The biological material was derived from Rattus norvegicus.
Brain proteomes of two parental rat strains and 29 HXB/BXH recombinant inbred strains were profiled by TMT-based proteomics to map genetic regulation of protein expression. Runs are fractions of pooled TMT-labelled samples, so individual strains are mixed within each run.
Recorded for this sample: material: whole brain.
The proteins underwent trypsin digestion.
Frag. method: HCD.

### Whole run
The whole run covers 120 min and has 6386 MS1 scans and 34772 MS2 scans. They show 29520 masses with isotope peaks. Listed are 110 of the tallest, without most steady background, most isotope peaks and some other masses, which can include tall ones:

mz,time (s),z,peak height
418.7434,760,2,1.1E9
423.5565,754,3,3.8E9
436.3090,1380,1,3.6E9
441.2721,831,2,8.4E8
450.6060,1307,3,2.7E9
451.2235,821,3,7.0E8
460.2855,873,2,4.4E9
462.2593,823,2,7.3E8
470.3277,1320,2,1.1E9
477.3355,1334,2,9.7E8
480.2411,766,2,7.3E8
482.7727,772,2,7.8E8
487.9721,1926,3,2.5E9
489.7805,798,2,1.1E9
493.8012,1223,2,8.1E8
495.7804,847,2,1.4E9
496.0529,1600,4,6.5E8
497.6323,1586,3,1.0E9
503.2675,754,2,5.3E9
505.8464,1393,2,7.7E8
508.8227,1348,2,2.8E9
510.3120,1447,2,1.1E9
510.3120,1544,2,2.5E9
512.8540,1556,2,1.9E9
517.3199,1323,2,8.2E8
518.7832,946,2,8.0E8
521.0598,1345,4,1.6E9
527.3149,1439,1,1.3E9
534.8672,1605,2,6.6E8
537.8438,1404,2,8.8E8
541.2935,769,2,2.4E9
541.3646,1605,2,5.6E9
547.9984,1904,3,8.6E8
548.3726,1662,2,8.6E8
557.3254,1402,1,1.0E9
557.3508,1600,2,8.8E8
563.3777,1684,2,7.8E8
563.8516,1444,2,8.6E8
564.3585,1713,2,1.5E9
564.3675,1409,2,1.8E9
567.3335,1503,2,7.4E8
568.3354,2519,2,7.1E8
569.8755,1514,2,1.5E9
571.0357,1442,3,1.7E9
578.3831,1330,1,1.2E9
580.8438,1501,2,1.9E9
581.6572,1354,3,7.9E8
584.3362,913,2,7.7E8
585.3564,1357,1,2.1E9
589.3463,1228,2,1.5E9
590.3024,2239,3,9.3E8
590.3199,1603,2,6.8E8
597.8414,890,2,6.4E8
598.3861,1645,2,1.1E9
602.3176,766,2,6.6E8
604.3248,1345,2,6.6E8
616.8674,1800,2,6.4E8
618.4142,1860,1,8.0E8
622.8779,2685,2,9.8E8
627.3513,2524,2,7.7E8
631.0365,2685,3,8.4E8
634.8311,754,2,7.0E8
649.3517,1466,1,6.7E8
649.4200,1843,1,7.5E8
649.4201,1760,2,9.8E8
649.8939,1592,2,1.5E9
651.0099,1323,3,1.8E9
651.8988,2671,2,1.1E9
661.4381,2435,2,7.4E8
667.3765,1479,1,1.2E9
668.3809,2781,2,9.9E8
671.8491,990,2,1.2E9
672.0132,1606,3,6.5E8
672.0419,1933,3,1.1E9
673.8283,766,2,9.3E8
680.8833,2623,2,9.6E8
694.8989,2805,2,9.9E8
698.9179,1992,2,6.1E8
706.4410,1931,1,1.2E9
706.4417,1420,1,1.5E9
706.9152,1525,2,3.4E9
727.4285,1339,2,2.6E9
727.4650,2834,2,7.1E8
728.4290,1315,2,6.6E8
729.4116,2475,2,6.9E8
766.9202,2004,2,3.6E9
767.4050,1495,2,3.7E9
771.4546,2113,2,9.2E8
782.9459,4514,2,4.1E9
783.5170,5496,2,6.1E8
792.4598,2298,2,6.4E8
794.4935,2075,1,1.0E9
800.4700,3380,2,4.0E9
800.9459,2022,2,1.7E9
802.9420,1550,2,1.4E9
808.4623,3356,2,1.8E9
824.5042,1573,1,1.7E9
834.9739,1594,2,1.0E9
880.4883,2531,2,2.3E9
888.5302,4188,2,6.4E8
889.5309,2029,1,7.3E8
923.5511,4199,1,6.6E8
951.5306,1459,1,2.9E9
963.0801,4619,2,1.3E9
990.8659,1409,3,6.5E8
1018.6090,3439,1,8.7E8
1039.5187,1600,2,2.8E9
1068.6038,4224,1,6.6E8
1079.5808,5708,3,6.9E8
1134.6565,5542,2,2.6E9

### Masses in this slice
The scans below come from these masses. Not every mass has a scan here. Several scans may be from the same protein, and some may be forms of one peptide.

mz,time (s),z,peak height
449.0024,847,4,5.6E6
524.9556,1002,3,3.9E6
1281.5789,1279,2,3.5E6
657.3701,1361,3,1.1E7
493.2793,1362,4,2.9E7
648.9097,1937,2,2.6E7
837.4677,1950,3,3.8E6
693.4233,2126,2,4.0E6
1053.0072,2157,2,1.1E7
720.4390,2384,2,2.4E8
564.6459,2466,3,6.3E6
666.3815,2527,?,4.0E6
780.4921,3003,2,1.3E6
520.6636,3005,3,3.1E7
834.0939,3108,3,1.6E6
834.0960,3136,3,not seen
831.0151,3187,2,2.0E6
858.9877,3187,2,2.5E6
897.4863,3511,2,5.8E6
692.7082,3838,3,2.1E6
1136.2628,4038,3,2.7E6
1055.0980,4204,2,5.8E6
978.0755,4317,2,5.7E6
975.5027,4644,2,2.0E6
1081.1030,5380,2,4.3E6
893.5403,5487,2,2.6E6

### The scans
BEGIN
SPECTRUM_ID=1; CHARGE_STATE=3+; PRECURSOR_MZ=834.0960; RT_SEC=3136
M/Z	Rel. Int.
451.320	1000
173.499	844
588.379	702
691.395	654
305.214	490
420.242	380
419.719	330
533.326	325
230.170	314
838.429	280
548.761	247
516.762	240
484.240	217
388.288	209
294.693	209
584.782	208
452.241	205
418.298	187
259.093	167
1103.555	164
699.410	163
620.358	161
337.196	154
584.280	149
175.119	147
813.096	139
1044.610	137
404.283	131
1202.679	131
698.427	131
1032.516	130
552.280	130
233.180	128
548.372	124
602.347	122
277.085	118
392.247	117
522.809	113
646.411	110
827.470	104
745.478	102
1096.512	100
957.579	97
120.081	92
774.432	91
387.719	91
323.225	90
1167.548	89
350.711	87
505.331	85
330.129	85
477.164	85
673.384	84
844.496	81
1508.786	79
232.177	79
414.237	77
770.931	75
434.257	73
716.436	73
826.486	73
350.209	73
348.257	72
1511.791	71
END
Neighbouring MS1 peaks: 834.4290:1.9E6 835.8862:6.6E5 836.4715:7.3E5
Potential peptides:
- [+304.2071]-DISAM[+15.9949]EEAMSASLQQHK[+304.2071], very high, 99%
Source protein: Exocyst complex component 4 (Exoc4, Q62824)
Ions assigned: 259.093 internal EE, 277.085 internal M[+15.9949]E, 294.693 y2(2+), 305.214 intact tag, 330.129 internal EEA, 350.209 y3-17(2+), 392.247 a1, 414.237 y4-17(2+), 420.242 b1, 451.320 y1, 477.164 internal AM[+15.9949]EE, 505.331 a2, 522.809 y6(2+), 533.326 b2, 588.379 y2, 602.347 b3-18, 620.358 b3, 673.384 b4-18, 691.395 b4, 698.427 y3-18, 699.410 y3-17, 716.436 y3, 774.432 b5-64, 826.486 y4-18, 827.470 y4-17, 838.429 b5, 844.496 y4, 957.579 y5, 1032.516 b7-64, 1044.610 y6, 1096.512 b7, 1103.555 b8-64, 1167.548 b8, 1202.679 y8

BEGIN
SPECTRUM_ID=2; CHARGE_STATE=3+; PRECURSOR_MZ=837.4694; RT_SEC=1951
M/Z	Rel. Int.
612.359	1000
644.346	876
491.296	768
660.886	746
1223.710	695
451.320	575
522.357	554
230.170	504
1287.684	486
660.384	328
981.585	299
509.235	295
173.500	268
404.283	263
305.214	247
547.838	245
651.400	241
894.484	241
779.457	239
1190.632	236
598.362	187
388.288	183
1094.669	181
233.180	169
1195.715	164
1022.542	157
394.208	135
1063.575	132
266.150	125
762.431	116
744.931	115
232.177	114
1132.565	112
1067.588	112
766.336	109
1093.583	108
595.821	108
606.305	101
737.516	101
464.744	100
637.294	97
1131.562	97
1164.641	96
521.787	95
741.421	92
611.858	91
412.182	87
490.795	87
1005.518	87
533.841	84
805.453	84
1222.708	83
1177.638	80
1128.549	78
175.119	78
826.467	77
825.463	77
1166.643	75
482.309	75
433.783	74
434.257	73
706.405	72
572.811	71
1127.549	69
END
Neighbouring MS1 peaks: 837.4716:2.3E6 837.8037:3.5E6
Potential peptides:
- [+304.2071]-K[+304.2071]EDLEPPAQDQEAK[+304.2071], very high, 99%
Source protein: Gamma-synuclein (Sncg, Q63544)
Ions assigned: 266.150 internal PPA, 305.214 intact tag, 394.208 internal PPAQ, 412.182 internal PAQD, 433.783 b2(2+), 451.320 y1, 491.296 b3(2+), 509.235 internal PPAQD, 522.357 y2, 547.838 b4(2+), 595.821 y8(2+), 612.359 b5(2+), 637.294 internal PPAQDQ, 644.346 y9(2+), 651.400 y3, 660.886 b6(2+), 737.516 b1, 744.931 b8(2+), 762.431 y4-17, 779.457 y4, 894.484 y5, 981.585 b3, 1005.518 y6-17, 1022.542 y6, 1093.583 y7, 1094.669 b4, 1190.632 y8, 1195.715 a5, 1223.710 b5, 1287.684 y9

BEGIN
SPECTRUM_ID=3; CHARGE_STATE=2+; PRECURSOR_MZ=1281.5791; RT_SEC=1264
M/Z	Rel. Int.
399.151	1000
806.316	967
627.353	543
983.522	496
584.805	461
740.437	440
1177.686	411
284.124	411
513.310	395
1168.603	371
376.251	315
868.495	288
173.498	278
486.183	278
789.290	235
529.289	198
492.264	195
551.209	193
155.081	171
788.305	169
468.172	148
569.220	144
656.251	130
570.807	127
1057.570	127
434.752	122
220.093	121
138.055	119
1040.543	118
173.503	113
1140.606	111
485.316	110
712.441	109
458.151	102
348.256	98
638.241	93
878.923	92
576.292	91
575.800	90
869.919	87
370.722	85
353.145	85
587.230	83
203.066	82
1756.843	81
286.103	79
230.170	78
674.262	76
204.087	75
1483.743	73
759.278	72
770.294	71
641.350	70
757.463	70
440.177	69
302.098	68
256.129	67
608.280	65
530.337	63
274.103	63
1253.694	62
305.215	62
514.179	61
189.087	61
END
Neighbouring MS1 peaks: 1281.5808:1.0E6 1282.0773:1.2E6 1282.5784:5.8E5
Potential peptides:
- [+304.2071]-AHNLQDGQISDTGDPGEDSTSN, very high, 99%
Source protein: Kinesin-like protein KIF21A (Kif21a, D3ZCG2)
Ions assigned: 155.081 internal PG, 189.087 internal ST, 203.066 y2-17, 220.093 y2, 274.103 internal DTG, 284.124 internal PGE, 302.098 internal GED, 305.215 intact tag, 348.256 a1, 376.251 b1, 399.151 internal DPGE, 485.316 a2, 486.183 internal PGEDS, 513.310 b2, 587.230 internal PGEDST, 627.353 b3, 712.441 a4, 740.437 b4, 788.305 y8-18, 789.290 y8-17, 806.316 y8, 868.495 b5, 869.919 b14-18(2+), 878.923 b14(2+), 983.522 b6, 1040.543 b7, 1140.606 a8, 1168.603 b8, 1483.743 b11, 1756.843 b14

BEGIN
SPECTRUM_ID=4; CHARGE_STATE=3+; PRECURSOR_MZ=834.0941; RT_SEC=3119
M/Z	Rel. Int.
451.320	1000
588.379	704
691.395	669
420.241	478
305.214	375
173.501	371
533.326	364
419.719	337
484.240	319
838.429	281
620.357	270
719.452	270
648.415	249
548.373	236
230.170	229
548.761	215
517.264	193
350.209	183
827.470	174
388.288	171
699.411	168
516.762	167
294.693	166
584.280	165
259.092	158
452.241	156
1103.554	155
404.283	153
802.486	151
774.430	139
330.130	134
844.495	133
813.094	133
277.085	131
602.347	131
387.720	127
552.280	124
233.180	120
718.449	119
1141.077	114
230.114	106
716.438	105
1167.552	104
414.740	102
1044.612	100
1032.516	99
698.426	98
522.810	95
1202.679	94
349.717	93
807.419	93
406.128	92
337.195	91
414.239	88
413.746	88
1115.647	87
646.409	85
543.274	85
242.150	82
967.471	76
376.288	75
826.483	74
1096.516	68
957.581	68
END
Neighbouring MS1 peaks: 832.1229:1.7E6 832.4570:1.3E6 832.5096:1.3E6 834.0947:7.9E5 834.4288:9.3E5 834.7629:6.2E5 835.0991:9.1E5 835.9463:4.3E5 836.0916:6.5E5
Same precursor as scan 1 and at about the same time. Shared peaks include that scan's y2, y2(2+), y3, y4, y5, y6, y6(2+) and y8.
Potential peptides:
- [+304.2071]-DISAM[+15.9949]EEAMSASLQQHK[+304.2071], very high, 99%
Source protein: Exocyst complex component 4 (Exoc4, Q62824)
Ions assigned: 242.150 internal LQ, 259.092 internal EE, 277.085 internal M[+15.9949]E, 294.693 y2(2+), 305.214 intact tag, 330.130 internal EEA, 350.209 y3-17(2+), 406.128 internal M[+15.9949]EE, 414.239 y4-17(2+), 420.241 b1, 451.320 y1, 522.810 y6(2+), 533.326 b2, 588.379 y2, 602.347 b3-18, 620.357 b3, 691.395 b4, 698.426 y3-18, 699.411 y3-17, 716.438 y3, 774.430 b5-64, 826.483 y4-18, 827.470 y4-17, 838.429 b5, 844.495 y4, 957.581 y5, 967.471 b6, 1032.516 b7-64, 1044.612 y6, 1096.516 b7, 1103.554 b8-64, 1115.647 y7, 1167.552 b8, 1202.679 y8

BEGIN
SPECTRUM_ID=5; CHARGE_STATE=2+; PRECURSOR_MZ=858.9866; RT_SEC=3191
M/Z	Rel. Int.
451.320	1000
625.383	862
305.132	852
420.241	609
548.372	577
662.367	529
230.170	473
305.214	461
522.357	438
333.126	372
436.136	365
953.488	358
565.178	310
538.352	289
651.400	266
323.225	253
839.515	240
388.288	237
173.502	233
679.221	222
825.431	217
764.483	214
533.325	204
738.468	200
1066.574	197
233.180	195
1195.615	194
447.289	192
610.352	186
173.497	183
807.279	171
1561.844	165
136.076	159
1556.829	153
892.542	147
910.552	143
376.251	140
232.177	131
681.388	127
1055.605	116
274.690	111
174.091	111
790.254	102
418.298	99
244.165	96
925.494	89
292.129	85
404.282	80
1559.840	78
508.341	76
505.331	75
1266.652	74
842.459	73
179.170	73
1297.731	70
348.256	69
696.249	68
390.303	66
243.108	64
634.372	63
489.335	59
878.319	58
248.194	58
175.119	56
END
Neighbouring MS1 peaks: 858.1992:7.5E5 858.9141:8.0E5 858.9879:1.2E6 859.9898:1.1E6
Potential peptides:
- [+304.2071]-DLEYQLEAK[+304.2071], very high, 99%
Source protein: Cingulin-like 1 (Cgnl1, A0ABK0LKA5)
Ions assigned: 136.076 imm Y, 305.214 intact tag, 420.241 b1, 451.320 y1, 505.331 a2, 522.357 y2, 533.325 b2, 634.372 a3, 651.400 y3, 662.367 b3, 764.483 y4, 825.431 b4, 892.542 y5, 925.494 a5, 953.488 b5, 1055.605 y6, 1066.574 b6, 1195.615 b7, 1266.652 b8, 1297.731 y8

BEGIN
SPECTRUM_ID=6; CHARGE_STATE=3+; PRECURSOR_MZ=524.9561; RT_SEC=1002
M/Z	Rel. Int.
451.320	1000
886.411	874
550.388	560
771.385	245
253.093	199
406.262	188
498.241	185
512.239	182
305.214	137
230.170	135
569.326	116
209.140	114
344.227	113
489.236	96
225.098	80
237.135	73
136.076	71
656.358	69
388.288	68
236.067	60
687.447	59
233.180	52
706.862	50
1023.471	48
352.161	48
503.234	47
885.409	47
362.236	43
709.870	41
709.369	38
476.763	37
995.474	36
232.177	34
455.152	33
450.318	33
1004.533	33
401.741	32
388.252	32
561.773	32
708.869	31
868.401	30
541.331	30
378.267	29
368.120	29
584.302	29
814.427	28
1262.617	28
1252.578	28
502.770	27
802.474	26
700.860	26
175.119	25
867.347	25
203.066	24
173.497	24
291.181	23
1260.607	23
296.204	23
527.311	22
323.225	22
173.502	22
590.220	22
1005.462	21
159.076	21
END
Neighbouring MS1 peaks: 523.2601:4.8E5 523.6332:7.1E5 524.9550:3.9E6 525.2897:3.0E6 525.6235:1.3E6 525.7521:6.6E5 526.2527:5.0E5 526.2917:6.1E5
Potential peptides:
- [+304.2071]-TYSDDHVK[+304.2071], very high, 99%
Source protein: Exportin-T (Xpot, A0A8I5ZT11)
Ions assigned: 136.076 imm Y, 203.066 internal SD, 209.140 internal HV-28, 225.098 internal DH-28, 237.135 internal HV, 253.093 internal DH, 305.214 intact tag, 344.227 y3(2+), 352.161 internal DHV, 368.120 internal DDH, 378.267 a1, 401.741 y4(2+), 406.262 b1, 451.320 y1, 455.152 internal SDDH, 502.770 y6(2+), 503.234 b6-18(2+), 512.239 b6(2+), 541.331 a2, 550.388 y2, 561.773 b7(2+), 569.326 b2, 584.302 y7(2+), 656.358 b3, 687.447 y3, 771.385 b4, 802.474 y4, 868.401 b5-18, 886.411 b5, 995.474 a6, 1004.533 y6, 1005.462 b6-18, 1023.471 b6

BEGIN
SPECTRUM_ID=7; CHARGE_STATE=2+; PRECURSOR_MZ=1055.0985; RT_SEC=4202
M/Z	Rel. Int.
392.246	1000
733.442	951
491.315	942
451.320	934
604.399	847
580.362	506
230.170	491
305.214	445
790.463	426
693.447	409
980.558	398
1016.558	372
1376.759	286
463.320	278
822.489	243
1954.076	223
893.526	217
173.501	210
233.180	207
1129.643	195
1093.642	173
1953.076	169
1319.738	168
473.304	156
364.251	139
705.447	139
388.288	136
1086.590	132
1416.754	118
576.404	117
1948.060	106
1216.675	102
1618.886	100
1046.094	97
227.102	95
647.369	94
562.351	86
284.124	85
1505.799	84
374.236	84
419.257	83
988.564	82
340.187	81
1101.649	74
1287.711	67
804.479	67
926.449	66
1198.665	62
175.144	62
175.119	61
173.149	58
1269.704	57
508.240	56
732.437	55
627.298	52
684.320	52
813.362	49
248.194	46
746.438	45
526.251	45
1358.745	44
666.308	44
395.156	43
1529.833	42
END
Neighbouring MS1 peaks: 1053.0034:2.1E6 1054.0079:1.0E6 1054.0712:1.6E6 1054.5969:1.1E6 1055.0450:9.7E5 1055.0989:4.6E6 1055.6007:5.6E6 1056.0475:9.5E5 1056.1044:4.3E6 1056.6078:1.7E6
Potential peptides:
- [+304.2071]-SVLEGPELSAEIEK[+304.2071], very high, 99%
Source protein: Protein tyrosine phosphatase domain-containing protein 1 (Ptpdc1, A6J6Y8)
Ions assigned: 227.102 internal PE, 284.124 internal EGP, 305.214 intact tag, 340.187 internal PEL, 364.251 a1, 392.246 b1, 451.320 y1, 463.320 a2, 473.304 b2-18, 491.315 b2, 562.351 y2-18, 576.404 a3, 580.362 y2, 604.399 b3, 627.298 internal PELSAE, 693.447 y3, 705.447 a4, 733.442 b4, 790.463 b5, 804.479 y4-18, 822.489 y4, 893.526 y5, 980.558 y6, 988.564 a7, 1016.558 b7, 1046.094 precursor-18(2+), 1093.642 y7, 1101.649 a8, 1129.643 b8, 1198.665 b9-18, 1216.675 b9, 1269.704 b10-18, 1287.711 b10, 1319.738 y9, 1358.745 y10-18, 1376.759 y10, 1416.754 b11, 1505.799 y11, 1529.833 b12, 1618.886 y12

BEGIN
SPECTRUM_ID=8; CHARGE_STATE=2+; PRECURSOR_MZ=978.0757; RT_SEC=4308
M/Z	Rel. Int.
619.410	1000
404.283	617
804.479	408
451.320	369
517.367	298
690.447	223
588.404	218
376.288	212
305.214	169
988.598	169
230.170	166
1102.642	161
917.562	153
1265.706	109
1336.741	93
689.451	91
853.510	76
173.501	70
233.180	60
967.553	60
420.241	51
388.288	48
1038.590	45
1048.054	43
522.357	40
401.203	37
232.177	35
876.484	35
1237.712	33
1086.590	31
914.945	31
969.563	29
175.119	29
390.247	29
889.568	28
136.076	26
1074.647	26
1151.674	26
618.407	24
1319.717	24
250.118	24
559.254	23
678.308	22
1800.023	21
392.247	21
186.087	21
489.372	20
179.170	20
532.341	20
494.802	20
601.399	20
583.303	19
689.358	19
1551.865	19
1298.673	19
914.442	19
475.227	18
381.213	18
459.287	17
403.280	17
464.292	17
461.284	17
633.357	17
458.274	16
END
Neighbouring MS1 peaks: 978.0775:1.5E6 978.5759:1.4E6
Potential peptides:
- [+304.2071]-VIATDLANYAPAK[+304.2071], very high, 99%
Source protein: Sec1 family domain containing 2 (Scfd2, Q5U2R9)
Ions assigned: 136.076 imm Y, 186.087 internal AN, 305.214 intact tag, 376.288 a1, 401.203 internal IATD, 404.283 b1, 451.320 y1, 489.372 a2, 517.367 b2, 522.357 y2, 588.404 b3, 601.399 y3-18, 619.410 y3, 689.451 b4, 690.447 y4, 804.479 b5, 853.510 y5, 889.568 a6, 917.562 b6, 967.553 y6, 969.563 precursor-17(2+), 988.598 b7, 1038.590 y7, 1074.647 a8, 1102.642 b8, 1151.674 y8, 1237.712 a9, 1265.706 b9, 1319.717 b10-17, 1336.741 b10, 1551.865 y12

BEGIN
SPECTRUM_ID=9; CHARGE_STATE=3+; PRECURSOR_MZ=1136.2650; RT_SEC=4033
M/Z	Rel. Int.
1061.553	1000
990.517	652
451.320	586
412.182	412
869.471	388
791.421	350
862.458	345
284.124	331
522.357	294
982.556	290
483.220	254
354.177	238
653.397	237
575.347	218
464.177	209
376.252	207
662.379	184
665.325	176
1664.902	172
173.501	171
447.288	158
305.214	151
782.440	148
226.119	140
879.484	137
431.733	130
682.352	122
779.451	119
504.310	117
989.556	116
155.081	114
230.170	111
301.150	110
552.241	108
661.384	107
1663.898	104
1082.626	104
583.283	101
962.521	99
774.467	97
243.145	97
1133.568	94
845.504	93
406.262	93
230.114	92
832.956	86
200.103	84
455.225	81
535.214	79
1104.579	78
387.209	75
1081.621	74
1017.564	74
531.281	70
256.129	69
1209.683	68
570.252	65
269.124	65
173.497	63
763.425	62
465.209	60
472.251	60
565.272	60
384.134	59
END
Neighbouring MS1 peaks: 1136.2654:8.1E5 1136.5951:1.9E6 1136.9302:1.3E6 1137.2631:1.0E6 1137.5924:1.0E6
Potential peptides:
- [+304.2071]-AAGASEAQAPGEQASLPAGQTQVLSEMAK[+304.2071], very high, 99%
Source protein: GOLD domain-containing protein (Tmed8, A0ABK0M1P8)
Ions assigned: 155.081 internal PG, 200.103 internal AQ, 226.119 internal APG, 230.114 internal QT, 284.124 internal PGE, 305.214 intact tag, 354.177 internal QAPG, 376.252 b1, 412.182 internal PGEQ, 447.288 b2, 451.320 y1, 455.225 internal PAGQT, 483.220 internal PGEQA, 504.310 b3, 522.357 y2, 570.252 internal PGEQAS, 575.347 b4, 583.283 internal PAGQTQ, 653.397 y3, 662.379 b5, 763.425 a6, 782.440 y4, 791.421 b6, 862.458 b7, 869.471 y5, 962.521 a8, 982.556 y6, 990.517 b8, 1061.553 b9, 1081.621 y7, 1209.683 y8, 1663.898 y13, 1664.902 y13 iso1

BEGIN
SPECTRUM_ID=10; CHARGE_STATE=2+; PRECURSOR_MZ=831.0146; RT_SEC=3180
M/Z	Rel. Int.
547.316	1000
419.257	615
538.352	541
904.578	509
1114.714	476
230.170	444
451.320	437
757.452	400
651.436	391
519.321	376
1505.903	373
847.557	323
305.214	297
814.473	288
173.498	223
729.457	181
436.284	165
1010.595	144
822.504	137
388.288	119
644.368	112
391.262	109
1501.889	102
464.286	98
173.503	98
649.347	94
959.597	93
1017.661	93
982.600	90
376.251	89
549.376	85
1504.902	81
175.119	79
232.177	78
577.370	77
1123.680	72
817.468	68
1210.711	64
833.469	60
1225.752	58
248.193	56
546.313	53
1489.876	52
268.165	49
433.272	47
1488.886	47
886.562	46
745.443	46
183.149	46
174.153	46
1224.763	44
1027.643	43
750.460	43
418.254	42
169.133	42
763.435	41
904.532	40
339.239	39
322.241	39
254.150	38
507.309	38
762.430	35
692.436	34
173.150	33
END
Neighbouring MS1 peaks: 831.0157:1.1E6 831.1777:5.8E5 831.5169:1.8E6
Potential peptides:
- [+304.2071]-NQPLGPVLSK[+304.2071], very high, 99%
Source protein: SHC-transforming protein 3 (Shc3, O70143)
Ions assigned: 254.150 internal GPV, 268.165 internal PLG, 305.214 intact tag, 391.262 a1, 419.257 b1, 451.320 y1, 464.286 internal PLGPV, 519.321 a2, 538.352 y2, 547.316 b2, 577.370 internal PLGPVL, 644.368 b3, 651.436 y3, 729.457 a4, 757.452 b4, 814.473 b5, 822.504 precursor-17(2+), 847.557 y5, 886.562 y6-18, 904.578 y6, 982.600 a7, 1010.595 b7, 1017.661 y7, 1114.714 y8, 1123.680 b8, 1210.711 b9, 1224.763 y9-18, 1225.752 y9-17

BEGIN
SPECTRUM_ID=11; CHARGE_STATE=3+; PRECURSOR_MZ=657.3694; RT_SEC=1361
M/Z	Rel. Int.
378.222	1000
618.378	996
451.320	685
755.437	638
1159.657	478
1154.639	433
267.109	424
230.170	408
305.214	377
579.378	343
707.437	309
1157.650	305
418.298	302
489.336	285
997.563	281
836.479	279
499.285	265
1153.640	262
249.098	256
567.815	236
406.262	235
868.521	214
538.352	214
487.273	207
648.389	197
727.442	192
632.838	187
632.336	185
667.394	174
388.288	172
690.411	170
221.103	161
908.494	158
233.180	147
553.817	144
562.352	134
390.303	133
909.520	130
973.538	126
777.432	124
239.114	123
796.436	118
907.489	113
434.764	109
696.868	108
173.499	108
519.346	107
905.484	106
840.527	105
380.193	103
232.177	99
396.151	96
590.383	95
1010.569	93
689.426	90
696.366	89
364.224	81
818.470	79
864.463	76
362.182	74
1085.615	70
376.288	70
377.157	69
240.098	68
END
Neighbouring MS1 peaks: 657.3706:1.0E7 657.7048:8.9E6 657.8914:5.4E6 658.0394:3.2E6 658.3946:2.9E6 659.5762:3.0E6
Potential peptides:
- [+304.2071]-LAEHIEHEQQK[+304.2071], very high, 99%
Source protein: Neurofibromin (Nf1, P97526)
Ions assigned: 239.114 internal EH-28, 249.098 internal EH-18, 267.109 internal EH, 305.214 intact tag, 362.182 internal EHI-18, 378.222 b4(2+), 380.193 internal EHI, 390.303 a1, 396.151 internal EHE, 418.298 b1, 434.764 b5(2+), 451.320 y1, 487.273 y5(2+), 489.336 b2, 499.285 b6(2+), 562.352 y2-17, 567.815 b7(2+), 579.378 y2, 590.383 a3, 618.378 b3, 632.336 b8(2+), 632.838 b8(2+) iso1, 689.426 y3-18, 690.411 y3-17, 696.366 b9(2+), 696.868 b9(2+) iso1, 707.437 y3, 727.442 a4, 755.437 b4, 818.470 y4-18, 836.479 y4, 840.527 a5, 868.521 b5, 973.538 y5, 997.563 b6

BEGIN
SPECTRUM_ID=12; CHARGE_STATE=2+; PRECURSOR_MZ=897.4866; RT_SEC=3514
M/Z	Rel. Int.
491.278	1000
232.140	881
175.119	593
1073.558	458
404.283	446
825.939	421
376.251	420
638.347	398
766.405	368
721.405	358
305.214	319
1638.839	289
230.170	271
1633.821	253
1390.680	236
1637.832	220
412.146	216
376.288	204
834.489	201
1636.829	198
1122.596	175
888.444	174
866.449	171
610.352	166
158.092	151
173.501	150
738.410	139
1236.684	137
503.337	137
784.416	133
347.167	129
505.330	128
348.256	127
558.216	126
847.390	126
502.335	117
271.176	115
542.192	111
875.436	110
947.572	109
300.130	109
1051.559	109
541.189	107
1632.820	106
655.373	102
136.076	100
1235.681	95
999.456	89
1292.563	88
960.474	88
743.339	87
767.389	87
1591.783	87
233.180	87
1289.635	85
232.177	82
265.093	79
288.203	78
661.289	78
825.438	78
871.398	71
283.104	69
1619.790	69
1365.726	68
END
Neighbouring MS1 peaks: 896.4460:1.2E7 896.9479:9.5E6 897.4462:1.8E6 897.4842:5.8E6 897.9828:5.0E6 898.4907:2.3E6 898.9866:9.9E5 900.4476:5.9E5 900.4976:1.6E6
Potential peptides:
- [+304.2071]-VTTDIISVANEDGR, high, 90%
Source protein: Teneurin transmembrane protein 4 (Tenm4, A0ABK0LJN5)
Ions assigned: 158.092 y1-17, 175.119 y1, 232.140 y2, 305.214 intact tag, 347.167 y3, 376.288 a1, 404.283 b1, 505.330 b2, 661.289 y6, 721.405 b4, 743.339 y7-17, 834.489 b5, 847.390 y8, 947.572 b6, 960.474 y9, 1073.558 y10, 1289.635 y12, 1390.680 y13

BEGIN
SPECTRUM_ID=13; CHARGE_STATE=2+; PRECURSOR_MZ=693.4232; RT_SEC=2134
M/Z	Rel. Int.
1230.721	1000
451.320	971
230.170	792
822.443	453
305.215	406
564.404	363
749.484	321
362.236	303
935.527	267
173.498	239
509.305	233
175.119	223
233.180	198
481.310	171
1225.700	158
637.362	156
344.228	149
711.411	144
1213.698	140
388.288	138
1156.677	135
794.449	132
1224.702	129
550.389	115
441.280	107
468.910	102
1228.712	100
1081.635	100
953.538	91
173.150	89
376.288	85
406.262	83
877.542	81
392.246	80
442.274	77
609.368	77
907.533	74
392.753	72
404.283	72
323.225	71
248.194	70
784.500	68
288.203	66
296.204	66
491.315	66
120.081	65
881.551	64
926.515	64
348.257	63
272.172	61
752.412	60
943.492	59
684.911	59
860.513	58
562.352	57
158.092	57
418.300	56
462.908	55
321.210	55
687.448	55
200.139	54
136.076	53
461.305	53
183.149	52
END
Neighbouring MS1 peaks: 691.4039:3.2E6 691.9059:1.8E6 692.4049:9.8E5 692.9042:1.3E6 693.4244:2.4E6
Potential peptides:
- [+304.2071]-GFQGQLK[+304.2071], high, 90%
Source protein: 5-oxoprolinase (Oplah, P97608)
Ions assigned: 120.081 imm F, 305.215 intact tag, 362.236 b1, 451.320 y1, 481.310 a2, 509.305 b2, 564.404 y2, 609.368 a3, 637.362 b3, 684.911 precursor-17(2+), 749.484 y4, 794.449 a5, 822.443 b5, 860.513 y5-17, 877.542 y5, 907.533 a6, 935.527 b6

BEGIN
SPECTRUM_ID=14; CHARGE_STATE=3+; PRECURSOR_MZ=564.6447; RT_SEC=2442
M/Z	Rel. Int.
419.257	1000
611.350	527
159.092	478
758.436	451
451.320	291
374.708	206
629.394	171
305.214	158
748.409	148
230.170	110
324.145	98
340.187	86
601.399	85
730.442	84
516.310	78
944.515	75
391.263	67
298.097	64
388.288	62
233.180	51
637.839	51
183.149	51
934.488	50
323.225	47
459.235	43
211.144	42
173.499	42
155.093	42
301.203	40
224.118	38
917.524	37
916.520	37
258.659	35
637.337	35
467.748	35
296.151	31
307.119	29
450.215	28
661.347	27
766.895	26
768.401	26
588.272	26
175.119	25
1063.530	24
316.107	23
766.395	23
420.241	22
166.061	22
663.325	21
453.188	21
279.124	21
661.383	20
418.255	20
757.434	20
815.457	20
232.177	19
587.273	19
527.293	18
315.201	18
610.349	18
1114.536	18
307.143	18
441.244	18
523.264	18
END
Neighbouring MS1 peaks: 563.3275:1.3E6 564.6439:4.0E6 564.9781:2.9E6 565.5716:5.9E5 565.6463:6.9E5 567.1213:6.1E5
Potential peptides:
- [+304.2071]-NPLEWHC[+57.0215]K[+304.2071], very high, 99%
Source protein: Neurofibromin (Nf1, P97526)
Ions assigned: 159.092 imm W, 183.149 internal PL-28, 211.144 internal PL, 296.151 internal WH-28, 298.097 internal HC[+57.0215], 305.214 intact tag, 324.145 internal WH, 340.187 internal PLE, 374.708 y3(2+), 391.263 a1, 419.257 b1, 451.320 y1, 453.188 internal EWH, 459.235 y4-17(2+), 467.748 y4(2+), 516.310 b2, 523.264 y5-18(2+), 601.399 a3, 611.350 y2, 629.394 b3, 637.337 y7(2+), 637.839 y7(2+) iso1, 663.325 internal PLEWH, 730.442 a4, 748.409 y3, 758.436 b4, 916.520 a5, 917.524 a5 iso1, 934.488 y4, 944.515 b5, 1063.530 y5

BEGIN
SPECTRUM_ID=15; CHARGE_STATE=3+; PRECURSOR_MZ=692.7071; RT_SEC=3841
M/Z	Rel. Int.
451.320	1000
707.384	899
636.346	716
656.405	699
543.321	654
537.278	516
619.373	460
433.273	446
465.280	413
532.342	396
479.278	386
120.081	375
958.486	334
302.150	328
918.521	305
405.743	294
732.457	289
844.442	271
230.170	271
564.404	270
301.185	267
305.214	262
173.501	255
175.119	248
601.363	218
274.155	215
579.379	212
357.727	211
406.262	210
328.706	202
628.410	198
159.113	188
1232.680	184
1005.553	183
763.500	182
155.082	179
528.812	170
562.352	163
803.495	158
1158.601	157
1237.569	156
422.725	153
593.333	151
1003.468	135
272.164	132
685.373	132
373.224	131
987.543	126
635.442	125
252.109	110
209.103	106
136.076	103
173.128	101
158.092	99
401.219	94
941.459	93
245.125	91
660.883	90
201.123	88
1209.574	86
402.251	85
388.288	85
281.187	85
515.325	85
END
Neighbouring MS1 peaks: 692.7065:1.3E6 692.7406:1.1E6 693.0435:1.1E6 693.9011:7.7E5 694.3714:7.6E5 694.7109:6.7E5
Potential peptides:
- [+304.2071]-QVSLADSLNHAVGFASR, very high, 99%
Source protein: Exportin-T (Xpot, A0A8I5ZT11)
Ions assigned: 120.081 imm F, 158.092 y1-17, 173.128 internal SL-28, 175.119 y1, 201.123 internal SL, 209.103 internal HA, 245.125 y2-17, 252.109 internal NH, 305.214 intact tag, 422.725 y8(2+), 433.273 b1, 532.342 b2, 537.278 y5, 601.363 b3-18, 619.373 b3, 636.346 y6, 685.373 b10(2+), 707.384 y7, 732.457 b4, 803.495 b5, 844.442 y8, 918.521 b6, 941.459 y9-17, 958.486 y9, 987.543 b7-18, 1005.553 b7, 1158.601 y11, 1232.680 b9

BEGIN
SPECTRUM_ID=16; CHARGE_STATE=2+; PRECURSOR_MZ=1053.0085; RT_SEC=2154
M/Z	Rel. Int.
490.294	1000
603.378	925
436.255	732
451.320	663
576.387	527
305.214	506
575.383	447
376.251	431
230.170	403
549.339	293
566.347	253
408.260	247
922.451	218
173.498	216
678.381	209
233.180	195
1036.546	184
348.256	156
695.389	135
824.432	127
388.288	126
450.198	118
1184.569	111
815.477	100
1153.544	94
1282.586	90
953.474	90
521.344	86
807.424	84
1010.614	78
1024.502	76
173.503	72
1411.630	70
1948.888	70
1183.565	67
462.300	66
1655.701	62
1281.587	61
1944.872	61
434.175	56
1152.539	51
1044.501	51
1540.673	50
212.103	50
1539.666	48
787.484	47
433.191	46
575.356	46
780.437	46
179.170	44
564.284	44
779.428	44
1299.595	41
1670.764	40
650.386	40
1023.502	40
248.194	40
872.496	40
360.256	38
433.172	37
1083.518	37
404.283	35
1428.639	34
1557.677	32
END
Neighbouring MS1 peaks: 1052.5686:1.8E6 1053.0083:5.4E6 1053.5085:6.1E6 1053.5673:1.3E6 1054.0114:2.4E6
Potential peptides:
- [+304.2071]-MIEEDTEEEEDK[+304.2071], very high, 99%
Source protein: Complexin 3 (Cplx3, D4ABY0)
Ions assigned: 305.214 intact tag, 408.260 a1, 436.255 b1, 451.320 y1, 521.344 a2, 549.339 b2, 566.347 y2, 650.386 a3, 678.381 b3, 695.389 y3, 779.428 a4, 807.424 b4, 824.432 y4, 922.451 b5, 953.474 y5, 1023.502 b6, 1044.501 precursor-17(2+), 1152.539 b7, 1183.565 y7, 1281.587 b8, 1282.586 b8 iso1, 1539.666 b10, 1540.673 b10 iso1

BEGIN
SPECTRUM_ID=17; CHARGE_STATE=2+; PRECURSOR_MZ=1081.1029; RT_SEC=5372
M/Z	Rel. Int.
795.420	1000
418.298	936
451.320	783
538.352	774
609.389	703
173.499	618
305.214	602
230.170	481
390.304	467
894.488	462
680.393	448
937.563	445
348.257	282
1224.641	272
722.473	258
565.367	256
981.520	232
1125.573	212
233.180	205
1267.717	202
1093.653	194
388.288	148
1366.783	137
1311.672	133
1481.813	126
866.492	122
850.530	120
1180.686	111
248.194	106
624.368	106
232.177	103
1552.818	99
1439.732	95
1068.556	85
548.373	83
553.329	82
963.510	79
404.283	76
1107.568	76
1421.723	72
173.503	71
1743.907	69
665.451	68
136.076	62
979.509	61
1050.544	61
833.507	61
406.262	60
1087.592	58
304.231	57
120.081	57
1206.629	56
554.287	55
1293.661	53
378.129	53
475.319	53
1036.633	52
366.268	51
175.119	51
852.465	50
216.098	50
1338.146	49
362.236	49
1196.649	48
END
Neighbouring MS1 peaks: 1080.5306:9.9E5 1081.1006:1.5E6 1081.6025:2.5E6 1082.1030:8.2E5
Potential peptides:
- [+304.2071]-IFDDVSSGVSQLASK[+304.2071], very high, 99%
Source protein: ADP-ribosylation factor GTPase-activating protein 1 (Arfgap1, Q62848)
Ions assigned: 120.081 imm F, 216.098 internal SQ, 305.214 intact tag, 378.129 internal FDD, 390.304 a1, 418.298 b1, 451.320 y1, 538.352 y2, 565.367 b2, 609.389 y3, 680.393 b3, 722.473 y4, 795.420 b4, 833.507 y5-17, 850.530 y5, 866.492 a5, 894.488 b5, 937.563 y6, 963.510 b6-18, 981.520 b6, 1036.633 y7, 1050.544 b7-18, 1068.556 b7, 1093.653 y8, 1107.568 b8-18, 1125.573 b8, 1180.686 y9, 1196.649 a9, 1206.629 b9-18, 1224.641 b9, 1267.717 y10, 1293.661 b10-18, 1311.672 b10, 1366.783 y11, 1421.723 b11-18, 1439.732 b11, 1481.813 y12, 1552.818 b12, 1743.907 y14

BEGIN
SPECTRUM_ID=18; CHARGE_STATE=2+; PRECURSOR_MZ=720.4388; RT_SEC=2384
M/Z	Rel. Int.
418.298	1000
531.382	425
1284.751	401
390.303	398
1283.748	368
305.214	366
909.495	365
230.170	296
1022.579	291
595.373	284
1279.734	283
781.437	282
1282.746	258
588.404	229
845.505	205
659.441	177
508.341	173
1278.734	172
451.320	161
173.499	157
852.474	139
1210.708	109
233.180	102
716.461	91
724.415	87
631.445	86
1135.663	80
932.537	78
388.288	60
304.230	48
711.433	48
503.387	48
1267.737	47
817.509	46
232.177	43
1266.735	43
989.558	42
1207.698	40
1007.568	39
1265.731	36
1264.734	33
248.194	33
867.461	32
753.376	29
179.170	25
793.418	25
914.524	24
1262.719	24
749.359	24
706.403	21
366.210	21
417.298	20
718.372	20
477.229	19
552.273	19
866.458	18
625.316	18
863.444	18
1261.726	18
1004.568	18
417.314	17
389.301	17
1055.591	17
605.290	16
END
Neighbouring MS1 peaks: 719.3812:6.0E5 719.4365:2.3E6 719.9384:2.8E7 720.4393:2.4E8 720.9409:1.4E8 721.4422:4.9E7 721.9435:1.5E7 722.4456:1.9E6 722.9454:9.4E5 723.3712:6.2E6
Potential peptides:
- [+304.2071]-ILQDASGK[+304.2071], moderate, 70%
Source protein: Protection of telomeres protein 1 (Pot1b, A0ABK0L0J0), if the peptide is right
Ions assigned: 305.214 intact tag, 390.303 a1, 418.298 b1, 451.320 y1, 503.387 a2, 508.341 y2, 531.382 b2, 595.373 y3, 631.445 a3, 659.441 b3, 711.433 precursor-18(2+), 781.437 y5, 817.509 a5, 845.505 b5, 909.495 y6, 914.524 b6-18, 932.537 b6, 989.558 b7, 1004.568 y7-18, 1022.579 y7

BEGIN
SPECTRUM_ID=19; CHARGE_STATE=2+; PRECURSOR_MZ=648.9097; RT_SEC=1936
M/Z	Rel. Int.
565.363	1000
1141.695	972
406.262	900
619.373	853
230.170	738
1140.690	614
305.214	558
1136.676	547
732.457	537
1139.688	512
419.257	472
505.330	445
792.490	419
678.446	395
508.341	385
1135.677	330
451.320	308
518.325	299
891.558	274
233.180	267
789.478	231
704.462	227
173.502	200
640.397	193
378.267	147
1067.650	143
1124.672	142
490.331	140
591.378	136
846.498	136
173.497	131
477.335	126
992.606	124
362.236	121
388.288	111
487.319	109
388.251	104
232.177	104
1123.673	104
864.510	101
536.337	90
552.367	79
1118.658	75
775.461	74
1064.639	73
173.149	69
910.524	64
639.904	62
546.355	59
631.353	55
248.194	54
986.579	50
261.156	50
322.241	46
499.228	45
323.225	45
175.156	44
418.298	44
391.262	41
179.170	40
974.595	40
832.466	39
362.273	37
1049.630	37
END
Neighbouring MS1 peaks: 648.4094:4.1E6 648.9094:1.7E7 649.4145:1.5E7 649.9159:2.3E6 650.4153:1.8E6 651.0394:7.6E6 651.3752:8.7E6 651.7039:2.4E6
Potential peptides:
- [+304.2071]-TVNLGGK[+304.2071], very high, 99%
Source protein: 5-oxoprolinase (Oplah, P97608)
Ions assigned: 305.214 intact tag, 378.267 a1, 406.262 b1, 451.320 y1, 477.335 a2, 487.319 b2-18, 490.331 y2-18, 505.330 b2, 508.341 y2, 565.363 y3, 591.378 a3, 619.373 b3, 639.904 precursor-18(2+), 640.397 precursor-17(2+), 678.446 y4, 704.462 a4, 732.457 b4, 775.461 y5-17, 789.478 b5, 792.490 y5, 846.498 b6, 891.558 y6

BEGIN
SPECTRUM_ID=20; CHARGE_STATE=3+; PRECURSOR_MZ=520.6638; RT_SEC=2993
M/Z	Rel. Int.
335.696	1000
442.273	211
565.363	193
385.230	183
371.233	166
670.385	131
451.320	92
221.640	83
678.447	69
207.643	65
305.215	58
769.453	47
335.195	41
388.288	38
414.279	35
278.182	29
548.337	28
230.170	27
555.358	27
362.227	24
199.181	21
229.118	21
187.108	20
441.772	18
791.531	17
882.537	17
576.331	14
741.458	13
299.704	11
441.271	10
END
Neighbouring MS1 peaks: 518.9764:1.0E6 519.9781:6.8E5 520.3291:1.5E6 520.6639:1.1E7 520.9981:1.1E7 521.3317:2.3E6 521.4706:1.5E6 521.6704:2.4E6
Potential peptides:
- [+304.2071]-HIDVLINK[+304.2071], very high, 99%
Source protein: Sterol carrier protein 2 (Scp2, P11915)
Ions assigned: 221.640 b1(2+), 229.118 internal ID, 278.182 b2(2+), 305.215 intact tag, 335.696 b3(2+), 385.230 b4(2+), 414.279 a1, 441.271 internal IDVL, 441.772 b5(2+), 442.273 b1, 451.320 y1, 548.337 y2-17, 555.358 b2, 565.363 y2, 670.385 b3, 678.447 y3, 741.458 a4, 769.453 b4, 791.531 y4, 882.537 b5

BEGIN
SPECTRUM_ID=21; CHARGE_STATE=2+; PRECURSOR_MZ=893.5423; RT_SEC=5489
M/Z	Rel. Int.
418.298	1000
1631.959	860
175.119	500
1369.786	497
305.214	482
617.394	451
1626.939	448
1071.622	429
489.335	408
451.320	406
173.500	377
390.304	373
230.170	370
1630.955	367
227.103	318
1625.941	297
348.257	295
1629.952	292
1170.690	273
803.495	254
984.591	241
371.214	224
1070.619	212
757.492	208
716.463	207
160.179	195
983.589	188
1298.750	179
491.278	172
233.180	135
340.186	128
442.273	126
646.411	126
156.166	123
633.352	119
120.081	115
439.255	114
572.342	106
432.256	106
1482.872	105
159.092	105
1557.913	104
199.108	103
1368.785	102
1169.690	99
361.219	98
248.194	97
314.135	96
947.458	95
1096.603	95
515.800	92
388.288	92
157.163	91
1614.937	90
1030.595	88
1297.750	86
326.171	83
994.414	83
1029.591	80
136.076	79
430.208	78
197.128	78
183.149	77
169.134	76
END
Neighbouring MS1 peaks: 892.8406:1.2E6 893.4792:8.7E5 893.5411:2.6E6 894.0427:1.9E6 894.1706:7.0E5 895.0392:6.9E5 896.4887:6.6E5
Potential peptides:
- [+304.2071]-LAQVSPELVLASVR, very high, 99%
Source protein: Exportin-T (Xpot, A0A8I5ZT11)
Ions assigned: 175.119 y1, 305.214 intact tag, 314.135 internal SPE, 340.186 internal PEL, 361.219 y3, 390.304 a1, 418.298 b1, 432.256 y4, 439.255 internal PELV, 489.335 b2, 617.394 b3, 716.463 b4, 757.492 y7, 803.495 b5, 983.589 y9, 1029.591 b7, 1030.595 b7 iso1, 1070.619 y10, 1169.690 y11, 1297.750 y12, 1368.785 y13

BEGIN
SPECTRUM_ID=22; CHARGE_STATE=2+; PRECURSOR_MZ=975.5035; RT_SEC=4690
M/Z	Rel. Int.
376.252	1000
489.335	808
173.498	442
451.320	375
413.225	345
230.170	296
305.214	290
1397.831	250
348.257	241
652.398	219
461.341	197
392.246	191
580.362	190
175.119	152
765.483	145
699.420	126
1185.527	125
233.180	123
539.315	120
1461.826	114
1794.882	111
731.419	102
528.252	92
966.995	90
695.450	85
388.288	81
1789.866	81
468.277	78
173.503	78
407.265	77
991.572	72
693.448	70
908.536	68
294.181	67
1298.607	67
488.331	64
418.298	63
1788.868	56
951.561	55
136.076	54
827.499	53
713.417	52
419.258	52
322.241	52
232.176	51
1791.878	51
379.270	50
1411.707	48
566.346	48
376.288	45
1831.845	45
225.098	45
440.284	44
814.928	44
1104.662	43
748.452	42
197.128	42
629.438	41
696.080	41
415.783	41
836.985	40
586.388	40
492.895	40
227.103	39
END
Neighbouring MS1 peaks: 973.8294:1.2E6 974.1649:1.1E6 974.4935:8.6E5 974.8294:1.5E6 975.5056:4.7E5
Potential peptides:
- [+304.2071]-SFLIWVNEEDHTR, very high, 99%
Source protein: Creatine kinase U-type, mitochondrial (Ckmt1, P25809)
Ions assigned: 175.119 y1, 305.214 intact tag, 392.246 b1, 413.225 y3, 528.252 y4, 539.315 b2, 652.398 b3, 765.483 b4, 951.561 b5, 966.995 precursor-17(2+), 1185.527 y9, 1298.607 y10, 1411.707 y11

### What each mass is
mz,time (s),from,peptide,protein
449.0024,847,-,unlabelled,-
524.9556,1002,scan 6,[+304.2071]-TYSDDHVK[+304.2071],Xpot
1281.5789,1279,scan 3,[+304.2071]-AHNLQDGQISDTGDPGEDSTSN,Kif21a
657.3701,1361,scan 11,[+304.2071]-LAEHIEHEQQK[+304.2071],Nf1
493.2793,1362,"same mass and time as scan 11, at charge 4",[+304.2071]-LAEHIEHEQQK[+304.2071],Nf1
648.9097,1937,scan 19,[+304.2071]-TVNLGGK[+304.2071],Oplah
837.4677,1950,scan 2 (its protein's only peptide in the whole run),[+304.2071]-K[+304.2071]EDLEPPAQDQEAK[+304.2071],Sncg (rests on one peptide)
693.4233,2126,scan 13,[+304.2071]-GFQGQLK[+304.2071],Oplah
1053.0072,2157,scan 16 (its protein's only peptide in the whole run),[+304.2071]-MIEEDTEEEEDK[+304.2071],Cplx3 (rests on one peptide)
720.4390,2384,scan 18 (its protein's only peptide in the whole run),[+304.2071]-ILQDASGK[+304.2071] (uncertain),"Pot1b, if the peptide is right (rests on one peptide)"
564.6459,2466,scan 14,[+304.2071]-NPLEWHC[+57.0215]K[+304.2071],Nf1
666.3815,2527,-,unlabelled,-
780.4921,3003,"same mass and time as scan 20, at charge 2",[+304.2071]-HIDVLINK[+304.2071],Scp2
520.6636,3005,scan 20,[+304.2071]-HIDVLINK[+304.2071],Scp2
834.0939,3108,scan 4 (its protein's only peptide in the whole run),[+304.2071]-DISAM[+15.9949]EEAMSASLQQHK[+304.2071],Exoc4 (rests on one peptide)
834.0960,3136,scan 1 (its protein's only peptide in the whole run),[+304.2071]-DISAM[+15.9949]EEAMSASLQQHK[+304.2071],Exoc4 (rests on one peptide)
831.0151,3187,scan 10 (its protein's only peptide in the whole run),[+304.2071]-NQPLGPVLSK[+304.2071],Shc3 (rests on one peptide)
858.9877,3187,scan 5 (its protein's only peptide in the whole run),[+304.2071]-DLEYQLEAK[+304.2071],Cgnl1 (rests on one peptide)
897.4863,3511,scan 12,[+304.2071]-VTTDIISVANEDGR,Tenm4
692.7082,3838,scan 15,[+304.2071]-QVSLADSLNHAVGFASR,Xpot
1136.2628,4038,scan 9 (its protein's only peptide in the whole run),[+304.2071]-AAGASEAQAPGEQASLPAGQTQVLSEMAK[+304.2071],Tmed8 (rests on one peptide)
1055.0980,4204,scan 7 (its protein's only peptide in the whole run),[+304.2071]-SVLEGPELSAEIEK[+304.2071],Ptpdc1 (rests on one peptide)
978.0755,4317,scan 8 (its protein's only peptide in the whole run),[+304.2071]-VIATDLANYAPAK[+304.2071],Scfd2 (rests on one peptide)
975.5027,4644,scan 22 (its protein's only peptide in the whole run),[+304.2071]-SFLIWVNEEDHTR,Ckmt1 (rests on one peptide)
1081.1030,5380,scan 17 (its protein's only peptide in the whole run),[+304.2071]-IFDDVSSGVSQLASK[+304.2071],Arfgap1 (rests on one peptide)
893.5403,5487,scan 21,[+304.2071]-LAQVSPELVLASVR,Xpot

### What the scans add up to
- Scans 6, 15 and 21: 3 peptides of Exportin-T (Xpot, A0A8I5ZT11). These scans cover residues 46-53, 415-428 and 644-660 of its 962 residues.
- Scans 11 and 14: 2 peptides of Neurofibromin (Nf1, P97526). These scans cover residues 1696-1706 and 2346-2353 of its 2820 residues.
- Scans 13 and 19: 2 peptides of 5-oxoprolinase (Oplah, P97608). These scans cover residues 255-261 and 1226-1232 of its 1288 residues.